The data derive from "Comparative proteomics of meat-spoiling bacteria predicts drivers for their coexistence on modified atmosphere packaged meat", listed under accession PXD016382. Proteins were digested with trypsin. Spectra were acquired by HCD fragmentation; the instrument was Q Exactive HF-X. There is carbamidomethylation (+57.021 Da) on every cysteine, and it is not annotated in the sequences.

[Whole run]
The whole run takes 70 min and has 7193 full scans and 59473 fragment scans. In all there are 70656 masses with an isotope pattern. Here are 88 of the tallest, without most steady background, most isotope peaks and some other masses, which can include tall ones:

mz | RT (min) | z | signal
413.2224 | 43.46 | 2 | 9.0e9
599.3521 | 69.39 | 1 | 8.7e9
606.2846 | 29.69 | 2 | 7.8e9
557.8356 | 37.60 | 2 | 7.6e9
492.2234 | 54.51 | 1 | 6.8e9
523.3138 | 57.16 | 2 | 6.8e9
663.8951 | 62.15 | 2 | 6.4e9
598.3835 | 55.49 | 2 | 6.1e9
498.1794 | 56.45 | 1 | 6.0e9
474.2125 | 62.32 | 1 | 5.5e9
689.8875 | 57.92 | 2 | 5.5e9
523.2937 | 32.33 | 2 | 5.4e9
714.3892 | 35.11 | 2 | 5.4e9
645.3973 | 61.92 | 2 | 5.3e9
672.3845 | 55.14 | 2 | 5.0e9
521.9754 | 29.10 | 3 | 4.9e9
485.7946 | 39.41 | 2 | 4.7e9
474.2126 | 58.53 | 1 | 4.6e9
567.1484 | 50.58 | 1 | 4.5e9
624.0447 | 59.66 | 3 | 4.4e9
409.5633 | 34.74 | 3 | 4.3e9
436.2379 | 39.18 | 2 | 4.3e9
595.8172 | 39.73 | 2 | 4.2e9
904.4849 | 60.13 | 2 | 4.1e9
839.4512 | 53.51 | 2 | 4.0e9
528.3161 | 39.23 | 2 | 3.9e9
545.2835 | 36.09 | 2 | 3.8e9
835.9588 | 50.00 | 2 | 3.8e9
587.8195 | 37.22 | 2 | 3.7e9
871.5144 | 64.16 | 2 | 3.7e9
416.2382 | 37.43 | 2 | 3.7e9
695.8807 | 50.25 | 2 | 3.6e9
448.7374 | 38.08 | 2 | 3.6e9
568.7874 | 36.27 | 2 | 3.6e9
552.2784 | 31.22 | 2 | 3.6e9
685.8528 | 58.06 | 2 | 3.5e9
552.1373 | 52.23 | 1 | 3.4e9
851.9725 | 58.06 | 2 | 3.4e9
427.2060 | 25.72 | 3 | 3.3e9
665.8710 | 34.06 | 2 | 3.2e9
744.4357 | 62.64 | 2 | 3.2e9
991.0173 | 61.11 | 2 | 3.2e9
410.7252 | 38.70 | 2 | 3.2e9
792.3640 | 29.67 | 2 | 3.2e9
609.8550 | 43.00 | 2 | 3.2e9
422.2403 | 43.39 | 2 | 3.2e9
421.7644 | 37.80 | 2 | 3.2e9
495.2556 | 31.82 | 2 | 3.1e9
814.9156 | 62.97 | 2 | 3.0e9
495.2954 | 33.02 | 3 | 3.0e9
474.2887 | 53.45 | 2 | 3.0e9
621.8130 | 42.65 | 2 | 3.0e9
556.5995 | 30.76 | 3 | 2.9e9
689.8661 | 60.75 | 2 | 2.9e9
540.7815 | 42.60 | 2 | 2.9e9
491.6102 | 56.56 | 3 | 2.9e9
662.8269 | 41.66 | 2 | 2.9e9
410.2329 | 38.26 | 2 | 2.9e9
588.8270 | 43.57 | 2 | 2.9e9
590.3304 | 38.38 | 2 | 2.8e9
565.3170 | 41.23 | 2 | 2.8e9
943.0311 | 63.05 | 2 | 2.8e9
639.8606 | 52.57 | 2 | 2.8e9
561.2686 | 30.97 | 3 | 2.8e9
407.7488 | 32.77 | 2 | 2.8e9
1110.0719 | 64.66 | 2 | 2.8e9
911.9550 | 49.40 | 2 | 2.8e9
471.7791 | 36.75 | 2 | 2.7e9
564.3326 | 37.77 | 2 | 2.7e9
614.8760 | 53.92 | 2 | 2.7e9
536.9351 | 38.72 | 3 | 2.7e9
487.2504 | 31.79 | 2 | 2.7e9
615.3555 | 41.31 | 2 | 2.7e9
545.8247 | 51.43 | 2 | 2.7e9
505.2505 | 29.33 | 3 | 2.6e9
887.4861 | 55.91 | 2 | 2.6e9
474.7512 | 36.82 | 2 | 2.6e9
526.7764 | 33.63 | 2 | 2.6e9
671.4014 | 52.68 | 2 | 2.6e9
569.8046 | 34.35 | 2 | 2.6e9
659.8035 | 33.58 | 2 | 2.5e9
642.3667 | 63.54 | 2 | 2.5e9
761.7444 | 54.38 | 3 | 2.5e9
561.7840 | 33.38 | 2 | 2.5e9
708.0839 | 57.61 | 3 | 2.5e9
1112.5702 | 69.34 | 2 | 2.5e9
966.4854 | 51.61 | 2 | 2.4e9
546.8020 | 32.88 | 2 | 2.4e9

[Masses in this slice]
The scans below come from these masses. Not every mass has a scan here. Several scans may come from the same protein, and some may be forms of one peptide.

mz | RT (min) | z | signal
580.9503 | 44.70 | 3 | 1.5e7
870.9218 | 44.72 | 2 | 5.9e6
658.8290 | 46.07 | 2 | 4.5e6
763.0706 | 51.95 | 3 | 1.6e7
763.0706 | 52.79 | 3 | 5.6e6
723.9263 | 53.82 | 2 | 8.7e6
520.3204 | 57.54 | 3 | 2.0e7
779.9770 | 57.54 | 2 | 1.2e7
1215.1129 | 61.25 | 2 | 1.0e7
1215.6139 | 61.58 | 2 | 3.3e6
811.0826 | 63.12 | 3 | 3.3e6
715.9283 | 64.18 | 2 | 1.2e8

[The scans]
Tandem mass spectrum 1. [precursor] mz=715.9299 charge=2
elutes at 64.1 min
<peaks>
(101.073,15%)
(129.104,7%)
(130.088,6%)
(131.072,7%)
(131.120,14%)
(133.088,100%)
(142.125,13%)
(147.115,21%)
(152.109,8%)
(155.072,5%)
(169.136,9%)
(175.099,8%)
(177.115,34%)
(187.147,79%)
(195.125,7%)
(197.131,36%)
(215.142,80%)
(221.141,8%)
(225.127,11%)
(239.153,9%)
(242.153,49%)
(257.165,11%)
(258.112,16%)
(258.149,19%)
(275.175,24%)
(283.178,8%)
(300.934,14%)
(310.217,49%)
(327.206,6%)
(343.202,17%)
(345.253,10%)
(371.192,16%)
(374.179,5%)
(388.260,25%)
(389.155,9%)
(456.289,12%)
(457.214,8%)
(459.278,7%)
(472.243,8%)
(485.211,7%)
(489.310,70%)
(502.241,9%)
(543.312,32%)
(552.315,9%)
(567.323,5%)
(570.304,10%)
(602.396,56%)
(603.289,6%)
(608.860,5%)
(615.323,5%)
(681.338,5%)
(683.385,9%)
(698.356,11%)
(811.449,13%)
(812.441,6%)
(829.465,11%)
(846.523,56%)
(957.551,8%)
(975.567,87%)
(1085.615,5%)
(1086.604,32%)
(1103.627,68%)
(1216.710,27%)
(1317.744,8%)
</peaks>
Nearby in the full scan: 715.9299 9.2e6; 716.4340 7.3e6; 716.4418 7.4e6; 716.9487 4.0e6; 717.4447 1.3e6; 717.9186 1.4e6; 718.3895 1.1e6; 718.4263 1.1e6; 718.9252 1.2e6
Marked peaks:
* 147.115 = y1+
* 275.175 = y2+
* 388.260 = y3+
* 489.310 = y4+
* 602.396 = y5+
* 846.523 = y7+
* 975.567 = y8+
* 1103.627 = y9+
* 552.315 = y9++
* 1216.710 = y10+
* 608.860 = y10++
* 215.142 = b2+
* 456.289 = b4+
* 829.465 = b7+
* 129.104 = y1-H2O+
* 130.088 = y1-NH3+
* 257.165 = y2-H2O+
* 258.149 = y2-NH3+
* 957.551 = y8-H2O+
* 1085.615 = y9-H2O+
* 1086.604 = y9-NH3+
* 543.312 = y9-H2O++
* 197.131 = b2-H2O+
* 310.217 = b3-H2O+
* 567.323 = b5-H2O+
* 811.449 = b7-H2O+
* 812.441 = b7-NH3+
* 187.147 = a2+
* 242.153 = int IQ
* 258.112 = int QE
* 343.202 = int TIQ
* 374.179 = int EMI
* 389.155 = int QEM
* 472.243 = int TIQE
* 502.241 = int IQEM
* 101.073 = imm(Q)
Possible peptides: {"LTIQEMILTLQK": "99%"}
From: Glycine--tRNA ligase alpha subunit (glyQ, A0A2R7ZZY6)

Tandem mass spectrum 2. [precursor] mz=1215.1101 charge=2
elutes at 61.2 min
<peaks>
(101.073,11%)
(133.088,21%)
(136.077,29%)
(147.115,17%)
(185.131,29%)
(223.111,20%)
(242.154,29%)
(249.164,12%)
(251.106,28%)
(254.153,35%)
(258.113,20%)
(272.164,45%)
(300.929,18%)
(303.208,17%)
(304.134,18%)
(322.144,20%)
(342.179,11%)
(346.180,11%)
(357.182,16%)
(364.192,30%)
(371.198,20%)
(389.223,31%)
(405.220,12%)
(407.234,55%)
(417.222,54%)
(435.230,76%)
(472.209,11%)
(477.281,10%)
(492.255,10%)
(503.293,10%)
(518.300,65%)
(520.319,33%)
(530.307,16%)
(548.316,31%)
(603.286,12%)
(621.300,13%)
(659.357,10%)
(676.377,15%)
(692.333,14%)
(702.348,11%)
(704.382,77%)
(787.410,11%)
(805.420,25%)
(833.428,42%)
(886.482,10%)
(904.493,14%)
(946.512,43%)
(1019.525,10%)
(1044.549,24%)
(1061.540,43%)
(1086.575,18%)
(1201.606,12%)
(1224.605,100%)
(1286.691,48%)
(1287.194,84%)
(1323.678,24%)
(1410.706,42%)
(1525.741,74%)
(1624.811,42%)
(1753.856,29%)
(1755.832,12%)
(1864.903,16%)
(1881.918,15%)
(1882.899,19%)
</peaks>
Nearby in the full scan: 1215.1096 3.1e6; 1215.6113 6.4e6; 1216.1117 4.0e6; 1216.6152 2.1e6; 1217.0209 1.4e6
Marked peaks:
* 147.115 = y1+
* 303.208 = y3+
* 518.300 = y5+
* 704.382 = y6+
* 833.428 = y7+
* 946.512 = y8+
* 1061.540 = y9+
* 1224.605 = y10+
* 1323.678 = y11+
* 1410.706 = y12+
* 1525.741 = y13+
* 1624.811 = y14+
* 1753.856 = y15+
* 1881.918 = y16+
* 185.131 = b2+
* 272.164 = b3+
* 435.230 = b4+
* 548.316 = b5+
* 676.377 = b6+
* 805.420 = b7+
* 904.493 = b8+
* 1019.525 = b9+
* 1864.903 = y16-NH3+
* 254.153 = b3-H2O+
* 417.222 = b4-H2O+
* 530.307 = b5-H2O+
* 787.410 = b7-H2O+
* 886.482 = b8-H2O+
* 407.234 = a4+
* 520.319 = a5+
* 223.111 = int SY-CO
* 242.154 = int IQ
* 251.106 = int SY
* 258.113 = int QE
* 304.134 = int ASY-H2O
* 322.144 = int ASY
* 346.180 = int SYI-H2O
* 357.182 = int QEV
* 364.192 = int SYI
* 371.198 = int IQE
* 405.220 = int YIQ
* 472.209 = int QEVD
* 492.255 = int SYIQ
* 101.073 = imm(Q)
* 136.077 = imm(Y)
Possible peptides: {"LASYIQEVDSVYDLEWTNGVK": "99%"}
From: Glycine--tRNA ligase alpha subunit (glyQ, A0A2R7ZZY6)

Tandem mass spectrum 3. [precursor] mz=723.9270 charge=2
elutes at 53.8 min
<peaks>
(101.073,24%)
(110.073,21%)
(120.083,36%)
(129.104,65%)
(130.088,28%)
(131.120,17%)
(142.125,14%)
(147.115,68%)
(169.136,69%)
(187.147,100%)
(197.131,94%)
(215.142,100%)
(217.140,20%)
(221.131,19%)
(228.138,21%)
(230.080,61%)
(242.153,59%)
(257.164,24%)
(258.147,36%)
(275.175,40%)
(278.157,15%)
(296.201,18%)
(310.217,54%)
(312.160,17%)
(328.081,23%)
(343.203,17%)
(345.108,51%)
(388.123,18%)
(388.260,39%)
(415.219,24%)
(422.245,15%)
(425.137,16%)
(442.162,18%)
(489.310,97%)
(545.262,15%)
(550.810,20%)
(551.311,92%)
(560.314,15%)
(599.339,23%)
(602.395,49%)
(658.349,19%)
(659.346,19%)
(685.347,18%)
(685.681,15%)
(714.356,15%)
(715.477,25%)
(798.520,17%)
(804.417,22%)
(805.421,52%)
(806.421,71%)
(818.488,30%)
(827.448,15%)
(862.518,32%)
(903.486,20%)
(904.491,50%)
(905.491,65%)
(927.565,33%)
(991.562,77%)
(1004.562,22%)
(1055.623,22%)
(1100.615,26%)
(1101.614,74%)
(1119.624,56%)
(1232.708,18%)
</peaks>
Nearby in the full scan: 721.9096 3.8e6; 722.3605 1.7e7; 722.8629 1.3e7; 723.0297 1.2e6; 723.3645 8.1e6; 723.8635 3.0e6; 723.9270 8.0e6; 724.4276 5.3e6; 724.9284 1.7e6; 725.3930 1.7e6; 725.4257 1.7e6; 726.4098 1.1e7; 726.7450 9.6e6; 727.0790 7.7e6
Against scan 1, this peptide measures about 15.99 Da heavier. The peaks in common include that scan's b2+, y1+, y2+, y3+, y4+ and y5+. Shifted by that mass, divided by the ion's charge: that scan's y7+ to 862.518, y8+ to 991.562, y9+ to 1119.624, y9++ to 560.314, y10+ to 1232.708.
Marked peaks:
* 147.115 = y1+
* 275.175 = y2+
* 388.260 = y3+
* 489.310 = y4+
* 602.395 = y5+
* 715.477 = y6+
* 862.518 = y7+
* 991.562 = y8+
* 1119.624 = y9+
* 560.314 = y9++
* 1232.708 = y10+
* 215.142 = b2+
* 129.104 = y1-H2O+
* 130.088 = y1-NH3+
* 257.164 = y2-H2O+
* 258.147 = y2-NH3+
* 798.520 = y7-CH4SO+
* 927.565 = y8-CH4SO+
* 1055.623 = y9-CH4SO+
* 1101.614 = y9-H2O+
* 551.311 = y9-H2O++
* 197.131 = b2-H2O+
* 310.217 = b3-H2O+
* 714.356 = b6-H2O+
* 827.448 = b7-H2O+
* 187.147 = a2+
* 242.153 = int IQ
* 343.203 = int TIQ
* 101.073 = imm(Q)
Possible peptides: {"LTIQEM[Oxidation]ILTLQK": "99%"}
From: Glycine--tRNA ligase alpha subunit (glyQ, A0A2R7ZZY6)
Probably mixed in: DNDPVVFLEHMK, charge 2, m/z 722.36; its peaks: b2+ 230.080, y2+ 278.157, b3+ 345.108, y3+ 415.219, b4+ 442.162, y6+ 804.417, y7+ 903.486

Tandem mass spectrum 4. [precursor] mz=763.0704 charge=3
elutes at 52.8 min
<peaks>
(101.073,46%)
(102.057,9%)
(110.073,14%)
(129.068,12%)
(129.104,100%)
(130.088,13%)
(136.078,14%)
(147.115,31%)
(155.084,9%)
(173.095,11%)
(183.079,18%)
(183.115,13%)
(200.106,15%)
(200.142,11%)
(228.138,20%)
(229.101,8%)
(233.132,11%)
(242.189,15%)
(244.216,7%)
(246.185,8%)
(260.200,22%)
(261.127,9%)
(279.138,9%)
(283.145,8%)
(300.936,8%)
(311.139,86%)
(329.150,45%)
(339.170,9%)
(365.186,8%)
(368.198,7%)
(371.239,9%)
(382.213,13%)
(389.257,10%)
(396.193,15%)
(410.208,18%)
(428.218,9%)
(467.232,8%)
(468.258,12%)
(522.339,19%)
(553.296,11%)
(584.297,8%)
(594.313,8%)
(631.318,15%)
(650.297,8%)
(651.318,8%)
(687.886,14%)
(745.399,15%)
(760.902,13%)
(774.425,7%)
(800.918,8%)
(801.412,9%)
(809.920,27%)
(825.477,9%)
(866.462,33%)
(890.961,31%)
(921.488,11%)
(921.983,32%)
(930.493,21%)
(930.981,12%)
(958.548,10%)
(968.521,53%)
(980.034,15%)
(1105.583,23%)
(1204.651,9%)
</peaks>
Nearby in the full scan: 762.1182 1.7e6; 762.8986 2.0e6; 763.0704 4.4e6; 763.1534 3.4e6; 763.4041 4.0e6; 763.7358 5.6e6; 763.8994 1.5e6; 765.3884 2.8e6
Marked peaks:
* 147.115 = y1+
* 260.200 = y2+
* 522.339 = y4+
* 968.521 = y8+
* 1105.583 = y9+
* 553.296 = y9++
* 1204.651 = y10+
* 687.886 = y12++
* 745.399 = y13++
* 809.920 = y14++
* 866.462 = y15++
* 930.493 = y16++
* 980.034 = y17++
* 329.150 = b3+
* 428.218 = b4+
* 129.104 = y1-H2O+
* 130.088 = y1-NH3+
* 242.189 = y2-H2O+
* 594.313 = y10-NH3++
* 800.918 = y14-H2O++
* 801.412 = y14-NH3++
* 921.488 = y16-H2O++
* 921.983 = y16-NH3++
* 183.079 = b2-H2O+
* 311.139 = b3-H2O+
* 410.208 = b4-H2O+
* 102.057 = a1+
* 173.095 = a2+
* 200.106 = int AQ
* 200.142 = int QV-CO
* 228.138 = int QV
* 101.073 = imm(Q)
* 110.073 = imm(H)
* 136.078 = imm(Y)
Possible peptides: {"EAQVQIEN[Deamidated]GLVHPAYDYVLK": "99%"}
From: Glycine--tRNA ligase alpha subunit (glyQ, A0A2R7ZZY6)

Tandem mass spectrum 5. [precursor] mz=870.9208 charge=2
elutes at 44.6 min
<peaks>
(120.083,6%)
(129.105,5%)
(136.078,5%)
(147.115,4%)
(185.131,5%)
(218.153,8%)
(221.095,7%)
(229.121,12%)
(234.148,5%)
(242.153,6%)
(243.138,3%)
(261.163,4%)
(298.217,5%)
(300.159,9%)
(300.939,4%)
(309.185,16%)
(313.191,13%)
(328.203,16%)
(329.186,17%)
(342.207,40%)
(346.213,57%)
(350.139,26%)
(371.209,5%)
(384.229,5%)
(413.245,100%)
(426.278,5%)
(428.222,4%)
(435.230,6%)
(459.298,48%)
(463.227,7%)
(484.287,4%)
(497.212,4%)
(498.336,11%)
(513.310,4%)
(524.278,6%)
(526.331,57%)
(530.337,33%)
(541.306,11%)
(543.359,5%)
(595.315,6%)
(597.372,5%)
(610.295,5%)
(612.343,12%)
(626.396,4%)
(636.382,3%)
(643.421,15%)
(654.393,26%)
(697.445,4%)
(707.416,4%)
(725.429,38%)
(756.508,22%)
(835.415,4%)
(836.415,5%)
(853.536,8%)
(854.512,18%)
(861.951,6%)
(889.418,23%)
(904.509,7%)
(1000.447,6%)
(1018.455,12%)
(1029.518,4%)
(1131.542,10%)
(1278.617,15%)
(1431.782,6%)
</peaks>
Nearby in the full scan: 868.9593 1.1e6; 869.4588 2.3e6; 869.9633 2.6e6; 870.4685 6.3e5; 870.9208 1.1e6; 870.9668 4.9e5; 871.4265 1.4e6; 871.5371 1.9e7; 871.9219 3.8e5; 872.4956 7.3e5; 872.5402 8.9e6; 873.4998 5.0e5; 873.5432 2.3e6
Marked peaks:
* 147.115 = y1+
* 234.148 = y2+
* 371.209 = y3+
* 889.418 = y7+
* 1018.455 = y8+
* 1131.542 = y9+
* 1278.617 = y10+
* 221.095 = b2+
* 350.139 = b3+
* 463.227 = b4+
* 610.295 = b5+
* 129.105 = y1-H2O+
* 1000.447 = y8-H2O+
* 435.230 = a4+
* 120.083 = imm(F)
* 136.078 = imm(Y)
Possible peptides: {"YGEIFIEPEYEHSK": "99%"}
From: Glycine--tRNA ligase alpha subunit (glyQ, A0A2R7ZZY6)

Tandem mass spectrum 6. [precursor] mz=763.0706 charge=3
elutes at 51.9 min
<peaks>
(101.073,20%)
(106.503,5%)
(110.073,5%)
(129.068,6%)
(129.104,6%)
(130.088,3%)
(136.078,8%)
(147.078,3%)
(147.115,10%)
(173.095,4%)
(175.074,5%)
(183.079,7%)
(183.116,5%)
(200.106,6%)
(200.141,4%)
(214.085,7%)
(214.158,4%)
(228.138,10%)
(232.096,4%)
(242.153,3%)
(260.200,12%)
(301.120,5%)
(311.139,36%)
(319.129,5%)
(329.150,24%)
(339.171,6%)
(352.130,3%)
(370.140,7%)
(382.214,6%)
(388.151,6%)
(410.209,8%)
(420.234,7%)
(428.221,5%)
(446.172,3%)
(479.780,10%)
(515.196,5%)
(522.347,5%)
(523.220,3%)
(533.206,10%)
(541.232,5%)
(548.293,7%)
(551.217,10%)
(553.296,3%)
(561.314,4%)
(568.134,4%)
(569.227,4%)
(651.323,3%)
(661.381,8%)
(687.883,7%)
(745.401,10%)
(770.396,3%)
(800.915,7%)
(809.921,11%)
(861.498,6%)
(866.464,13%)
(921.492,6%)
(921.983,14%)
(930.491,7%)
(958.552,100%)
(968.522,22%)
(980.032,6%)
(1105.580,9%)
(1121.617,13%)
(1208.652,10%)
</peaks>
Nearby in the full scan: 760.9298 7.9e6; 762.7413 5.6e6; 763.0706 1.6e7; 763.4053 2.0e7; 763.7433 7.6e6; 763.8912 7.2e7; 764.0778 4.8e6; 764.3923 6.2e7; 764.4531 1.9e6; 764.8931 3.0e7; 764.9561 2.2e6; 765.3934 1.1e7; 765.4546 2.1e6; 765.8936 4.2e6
Same precursor as scan 4. Recurring here: scan 4's y9+, y9++, y12++, y13++, y14++, y15++, y16++ and y17++.
Marked peaks:
* 147.115 = y1+
* 260.200 = y2+
* 968.522 = y8+
* 1105.580 = y9+
* 553.296 = y9++
* 687.883 = y12++
* 745.401 = y13++
* 809.921 = y14++
* 866.464 = y15++
* 930.491 = y16++
* 980.032 = y17++
* 329.150 = b3+
* 428.221 = b4+
* 129.104 = y1-H2O+
* 130.088 = y1-NH3+
* 800.915 = y14-H2O++
* 921.492 = y16-H2O++
* 921.983 = y16-NH3++
* 183.079 = b2-H2O+
* 311.139 = b3-H2O+
* 410.209 = b4-H2O+
* 173.095 = a2+
* 200.106 = int AQ
* 200.141 = int QV-CO
* 214.158 = int QI-CO
* 228.138 = int QV
* 242.153 = int QI
* 101.073 = imm(Q)
* 110.073 = imm(H)
* 136.078 = imm(Y)
Possible peptides: {"EAQVQIEN[Deamidated]GLVHPAYDYVLK": "98%"}
From: Glycine--tRNA ligase alpha subunit (glyQ, A0A2R7ZZY6)

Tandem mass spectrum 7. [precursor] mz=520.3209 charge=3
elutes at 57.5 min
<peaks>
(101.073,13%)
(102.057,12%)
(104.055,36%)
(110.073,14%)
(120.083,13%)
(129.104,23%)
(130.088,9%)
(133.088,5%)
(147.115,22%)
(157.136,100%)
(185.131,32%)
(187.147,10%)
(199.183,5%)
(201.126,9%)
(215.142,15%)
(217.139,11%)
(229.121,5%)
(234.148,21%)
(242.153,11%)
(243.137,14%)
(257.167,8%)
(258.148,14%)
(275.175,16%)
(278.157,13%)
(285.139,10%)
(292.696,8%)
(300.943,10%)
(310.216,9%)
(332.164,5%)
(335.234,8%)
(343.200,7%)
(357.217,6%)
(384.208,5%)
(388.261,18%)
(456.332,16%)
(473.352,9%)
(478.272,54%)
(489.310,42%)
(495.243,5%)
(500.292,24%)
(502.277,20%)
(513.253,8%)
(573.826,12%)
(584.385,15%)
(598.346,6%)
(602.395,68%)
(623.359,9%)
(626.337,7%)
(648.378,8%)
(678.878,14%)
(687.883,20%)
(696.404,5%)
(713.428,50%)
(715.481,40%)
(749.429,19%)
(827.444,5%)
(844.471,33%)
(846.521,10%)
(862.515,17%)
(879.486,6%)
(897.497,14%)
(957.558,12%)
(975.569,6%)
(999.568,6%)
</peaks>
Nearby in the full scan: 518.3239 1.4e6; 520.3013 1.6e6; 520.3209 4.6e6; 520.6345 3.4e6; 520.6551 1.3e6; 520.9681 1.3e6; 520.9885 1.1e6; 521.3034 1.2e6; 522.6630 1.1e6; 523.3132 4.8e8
Compared with scan 1, the neutral mass is about 128.10 Da heavier. Recurring here: scan 1's y1+, y2+, y3+, y4+, y5+, y7+ and y8+. Moved by the same mass: that scan's b4+ to 584.385 (b5+ here), b7+ to 957.558 (b8+ here).
Marked peaks:
* 147.115 = y1+
* 275.175 = y2+
* 388.261 = y3+
* 489.310 = y4+
* 602.395 = y5+
* 715.481 = y6+
* 846.521 = y7+
* 975.569 = y8+
* 584.385 = b5+
* 292.696 = b5++
* 713.428 = b6+
* 357.217 = b6++
* 844.471 = b7+
* 957.558 = b8+
* 129.104 = y1-H2O+
* 130.088 = y1-NH3+
* 257.167 = y2-H2O+
* 258.148 = y2-NH3+
* 696.404 = b6-NH3+
* 827.444 = b7-NH3+
* 343.200 = int TIQ
* 101.073 = imm(Q)
* 102.057 = imm(E)
* 104.055 = imm(M)
Possible peptides: {"KLTIQEMILTLQK": "99%"}
From: Glycine--tRNA ligase alpha subunit (glyQ, A0A2R7ZZY6)
Probably mixed in: ALEVFHLTGIPFSK, charge 3, m/z 520.30; its peaks: b2+ 185.131, y2+ 234.148, y4+ 478.272, y6+ 648.378, y7+ 749.429, y8+ 862.515

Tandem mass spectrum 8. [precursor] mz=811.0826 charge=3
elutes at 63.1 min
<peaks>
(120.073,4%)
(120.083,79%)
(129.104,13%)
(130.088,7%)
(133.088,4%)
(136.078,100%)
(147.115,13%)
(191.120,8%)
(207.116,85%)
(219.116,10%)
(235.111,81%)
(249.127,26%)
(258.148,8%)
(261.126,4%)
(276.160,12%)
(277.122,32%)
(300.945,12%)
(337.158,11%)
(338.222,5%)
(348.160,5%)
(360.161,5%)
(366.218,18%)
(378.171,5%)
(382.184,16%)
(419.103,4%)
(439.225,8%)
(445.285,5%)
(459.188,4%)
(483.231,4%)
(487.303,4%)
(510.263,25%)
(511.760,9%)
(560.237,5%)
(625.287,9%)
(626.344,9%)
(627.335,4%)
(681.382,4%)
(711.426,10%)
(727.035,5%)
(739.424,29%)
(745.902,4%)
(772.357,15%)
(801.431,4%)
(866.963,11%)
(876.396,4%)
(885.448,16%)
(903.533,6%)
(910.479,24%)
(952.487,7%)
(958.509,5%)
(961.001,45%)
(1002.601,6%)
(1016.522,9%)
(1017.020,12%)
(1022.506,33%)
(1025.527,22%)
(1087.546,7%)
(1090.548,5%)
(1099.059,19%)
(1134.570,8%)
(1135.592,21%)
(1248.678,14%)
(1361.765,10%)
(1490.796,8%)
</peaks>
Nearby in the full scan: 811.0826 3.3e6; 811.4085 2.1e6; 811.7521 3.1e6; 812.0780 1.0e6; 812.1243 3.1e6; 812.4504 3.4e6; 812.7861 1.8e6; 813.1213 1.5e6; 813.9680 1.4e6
Marked peaks:
* 147.115 = y1+
* 276.160 = y2+
* 439.225 = y3+
* 510.263 = y4+
* 625.287 = y5+
* 772.357 = y6+
* 885.448 = y7+
* 1022.506 = y8+
* 511.760 = y8++
* 1135.592 = y9+
* 1248.678 = y10+
* 1361.765 = y11+
* 681.382 = y11++
* 1490.796 = y12+
* 745.902 = y12++
* 866.963 = y14++
* 910.479 = y15++
* 961.001 = y16++
* 1025.527 = y17++
* 1099.059 = y18++
* 1134.570 = y19++
* 235.111 = b2+
* 382.184 = b3+
* 129.104 = y1-H2O+
* 130.088 = y1-NH3+
* 258.148 = y2-H2O+
* 378.171 = y6-NH3++
* 801.431 = y13-NH3++
* 952.487 = y16-NH3++
* 1016.522 = y17-H2O++
* 1017.020 = y17-NH3++
* 1090.548 = y18-NH3++
* 207.116 = a2+
* 191.120 = int AF-CO
* 219.116 = int AF
* 249.127 = int FE-CO
* 277.122 = int FE
* 348.160 = int AFE
* 459.188 = int SNQE
* 120.083 = imm(F)
* 136.078 = imm(Y)
Possible peptides: {"YAFETSNQELLLHLFDAYEK": "90%"}
From: Glycine--tRNA ligase alpha subunit (glyQ, A0A2R7ZZY6)

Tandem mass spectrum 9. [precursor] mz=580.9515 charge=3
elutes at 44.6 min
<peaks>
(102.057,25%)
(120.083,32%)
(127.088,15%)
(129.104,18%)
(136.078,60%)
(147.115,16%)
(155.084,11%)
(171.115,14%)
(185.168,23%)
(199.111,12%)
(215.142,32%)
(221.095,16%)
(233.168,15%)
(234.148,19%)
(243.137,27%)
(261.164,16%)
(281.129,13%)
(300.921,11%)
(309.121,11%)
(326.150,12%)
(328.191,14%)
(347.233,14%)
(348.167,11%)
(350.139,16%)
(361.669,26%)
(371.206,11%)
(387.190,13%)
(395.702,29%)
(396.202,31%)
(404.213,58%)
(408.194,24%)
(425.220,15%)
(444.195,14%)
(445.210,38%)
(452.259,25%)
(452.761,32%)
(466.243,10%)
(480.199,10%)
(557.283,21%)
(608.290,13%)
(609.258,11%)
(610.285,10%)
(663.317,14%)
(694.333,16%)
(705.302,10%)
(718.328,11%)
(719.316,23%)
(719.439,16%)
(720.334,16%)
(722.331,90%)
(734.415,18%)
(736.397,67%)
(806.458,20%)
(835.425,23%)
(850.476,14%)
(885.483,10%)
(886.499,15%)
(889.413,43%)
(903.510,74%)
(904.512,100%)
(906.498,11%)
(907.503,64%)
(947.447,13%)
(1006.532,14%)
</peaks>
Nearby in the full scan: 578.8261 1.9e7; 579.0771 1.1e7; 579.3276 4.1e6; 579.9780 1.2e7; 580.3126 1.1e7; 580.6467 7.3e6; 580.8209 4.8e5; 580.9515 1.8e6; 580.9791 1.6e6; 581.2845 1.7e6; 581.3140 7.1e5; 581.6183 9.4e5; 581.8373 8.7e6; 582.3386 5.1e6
The same neutral mass as scan 5, in a different charge state and at about the same time. Recurring here: scan 5's b2+, b3+, b5+, y1+, y2+, y3+ and y7+.
Marked peaks:
* 147.115 = y1+
* 234.148 = y2+
* 371.206 = y3+
* 663.317 = y5+
* 889.413 = y7+
* 445.210 = y7++
* 221.095 = b2+
* 350.139 = b3+
* 610.285 = b5+
* 129.104 = y1-H2O+
* 102.057 = imm(E)
* 120.083 = imm(F)
* 136.078 = imm(Y)
Possible peptides: {"YGEIFIEPEYEHSK": "99%"}
From: Glycine--tRNA ligase alpha subunit (glyQ, A0A2R7ZZY6)
Probably mixed in: IENHNNIPTMNILSK, charge 3, m/z 579.98; its peaks: b2+ 243.137, y3+ 347.233, b5+ 608.290, b6+ 722.331, y7+ 806.458, y8+ 903.510

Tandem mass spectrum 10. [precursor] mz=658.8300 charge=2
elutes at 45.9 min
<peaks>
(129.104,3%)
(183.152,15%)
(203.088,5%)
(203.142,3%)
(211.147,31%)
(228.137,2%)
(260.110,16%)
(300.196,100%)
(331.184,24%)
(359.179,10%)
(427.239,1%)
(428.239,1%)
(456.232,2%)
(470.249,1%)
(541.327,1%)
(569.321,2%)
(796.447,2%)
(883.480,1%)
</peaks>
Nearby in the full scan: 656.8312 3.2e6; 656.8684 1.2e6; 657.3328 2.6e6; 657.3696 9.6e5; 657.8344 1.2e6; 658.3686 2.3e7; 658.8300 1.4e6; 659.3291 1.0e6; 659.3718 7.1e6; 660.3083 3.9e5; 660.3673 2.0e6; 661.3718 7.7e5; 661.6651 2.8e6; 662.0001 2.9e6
Marked peaks:
* 796.447 = y6+
* 883.480 = y7+
Possible peptides: {"GAGTM[Oxidation]SPYTFLR": "60%", "other": "40%"}
From: Glycine--tRNA ligase alpha subunit (glyQ, A0A2R7ZZY6), if the peptide is right

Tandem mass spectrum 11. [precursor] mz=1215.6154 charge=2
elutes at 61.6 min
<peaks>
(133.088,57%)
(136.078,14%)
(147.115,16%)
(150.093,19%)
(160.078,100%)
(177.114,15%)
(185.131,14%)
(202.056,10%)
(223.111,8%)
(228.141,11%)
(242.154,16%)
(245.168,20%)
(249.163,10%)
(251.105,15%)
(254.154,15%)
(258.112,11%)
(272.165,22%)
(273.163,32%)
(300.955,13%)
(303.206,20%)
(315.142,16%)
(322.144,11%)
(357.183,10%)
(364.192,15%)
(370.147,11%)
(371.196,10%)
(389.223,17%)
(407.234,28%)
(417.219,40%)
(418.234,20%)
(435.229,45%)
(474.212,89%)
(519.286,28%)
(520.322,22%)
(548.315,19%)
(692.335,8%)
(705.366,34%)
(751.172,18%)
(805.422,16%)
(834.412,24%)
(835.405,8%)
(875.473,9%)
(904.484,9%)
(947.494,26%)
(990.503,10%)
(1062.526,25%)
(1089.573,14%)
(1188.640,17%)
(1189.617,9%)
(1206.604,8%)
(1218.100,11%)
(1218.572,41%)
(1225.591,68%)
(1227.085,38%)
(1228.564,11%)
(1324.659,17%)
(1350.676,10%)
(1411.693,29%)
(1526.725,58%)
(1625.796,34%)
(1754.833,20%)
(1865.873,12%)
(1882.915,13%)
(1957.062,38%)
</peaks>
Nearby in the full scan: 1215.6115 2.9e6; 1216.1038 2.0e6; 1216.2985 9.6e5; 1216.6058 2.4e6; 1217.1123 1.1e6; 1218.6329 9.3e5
Compared with scan 2, the neutral mass is about 1.01 Da heavier. The peaks in common include that scan's b2+, b3+, b4+, b5+, b7+, b8+, y1+ and y3+. Moved by the same mass: scan 2's y10+ to 1225.591, y12+ to 1411.693, y13+ to 1526.725, y14+ to 1625.796, y15+ to 1754.833.
Marked peaks:
* 147.115 = y1+
* 303.206 = y3+
* 418.234 = y4+
* 519.286 = y5+
* 705.366 = y6+
* 834.412 = y7+
* 947.494 = y8+
* 1062.526 = y9+
* 1225.591 = y10+
* 1324.659 = y11+
* 1411.693 = y12+
* 1526.725 = y13+
* 1625.796 = y14+
* 1754.833 = y15+
* 185.131 = b2+
* 272.165 = b3+
* 435.229 = b4+
* 548.315 = b5+
* 805.422 = b7+
* 904.484 = b8+
* 1865.873 = y16-NH3+
* 254.154 = b3-H2O+
* 417.219 = b4-H2O+
* 1350.676 = b12-H2O+
* 407.234 = a4+
* 520.322 = a5+
* 1206.604 = prec-H2O++
* 223.111 = int SY-CO
* 242.154 = int IQ
* 251.105 = int SY
* 258.112 = int QE
* 322.144 = int ASY
* 357.183 = int QEV
* 364.192 = int SYI
* 371.196 = int IQE
* 136.078 = imm(Y)
Possible peptides: {"LASYIQEVDSVYDLEWTN[Deamidated]GVK": "90%"}
From: Glycine--tRNA ligase alpha subunit (glyQ, A0A2R7ZZY6)

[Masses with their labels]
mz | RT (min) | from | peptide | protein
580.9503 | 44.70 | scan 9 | YGEIFIEPEYEHSK | glyQ
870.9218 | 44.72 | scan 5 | YGEIFIEPEYEHSK | glyQ
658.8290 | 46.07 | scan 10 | GAGTM[Oxidation]SPYTFLR (uncertain) | glyQ, if the peptide is right
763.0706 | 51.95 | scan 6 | EAQVQIEN[Deamidated]GLVHPAYDYVLK | glyQ
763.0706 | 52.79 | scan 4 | EAQVQIEN[Deamidated]GLVHPAYDYVLK | glyQ
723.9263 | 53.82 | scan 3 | LTIQEM[Oxidation]ILTLQK | glyQ
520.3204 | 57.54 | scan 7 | KLTIQEMILTLQK | glyQ
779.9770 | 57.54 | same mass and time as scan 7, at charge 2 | KLTIQEMILTLQK | glyQ
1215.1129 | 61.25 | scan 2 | LASYIQEVDSVYDLEWTNGVK | glyQ
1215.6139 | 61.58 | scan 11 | LASYIQEVDSVYDLEWTN[Deamidated]GVK | glyQ
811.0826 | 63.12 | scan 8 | YAFETSNQELLLHLFDAYEK | glyQ
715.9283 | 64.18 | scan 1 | LTIQEMILTLQK | glyQ

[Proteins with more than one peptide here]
- Scans 1, 2, 3, 4, 5, 6, 7, 8, 9 and 11: 6 peptides of Glycine--tRNA ligase alpha subunit (glyQ, A0A2R7ZZY6). These scans cover residues 4-16 and 168-242 of its 300 residues. Scan 10 may belong here too.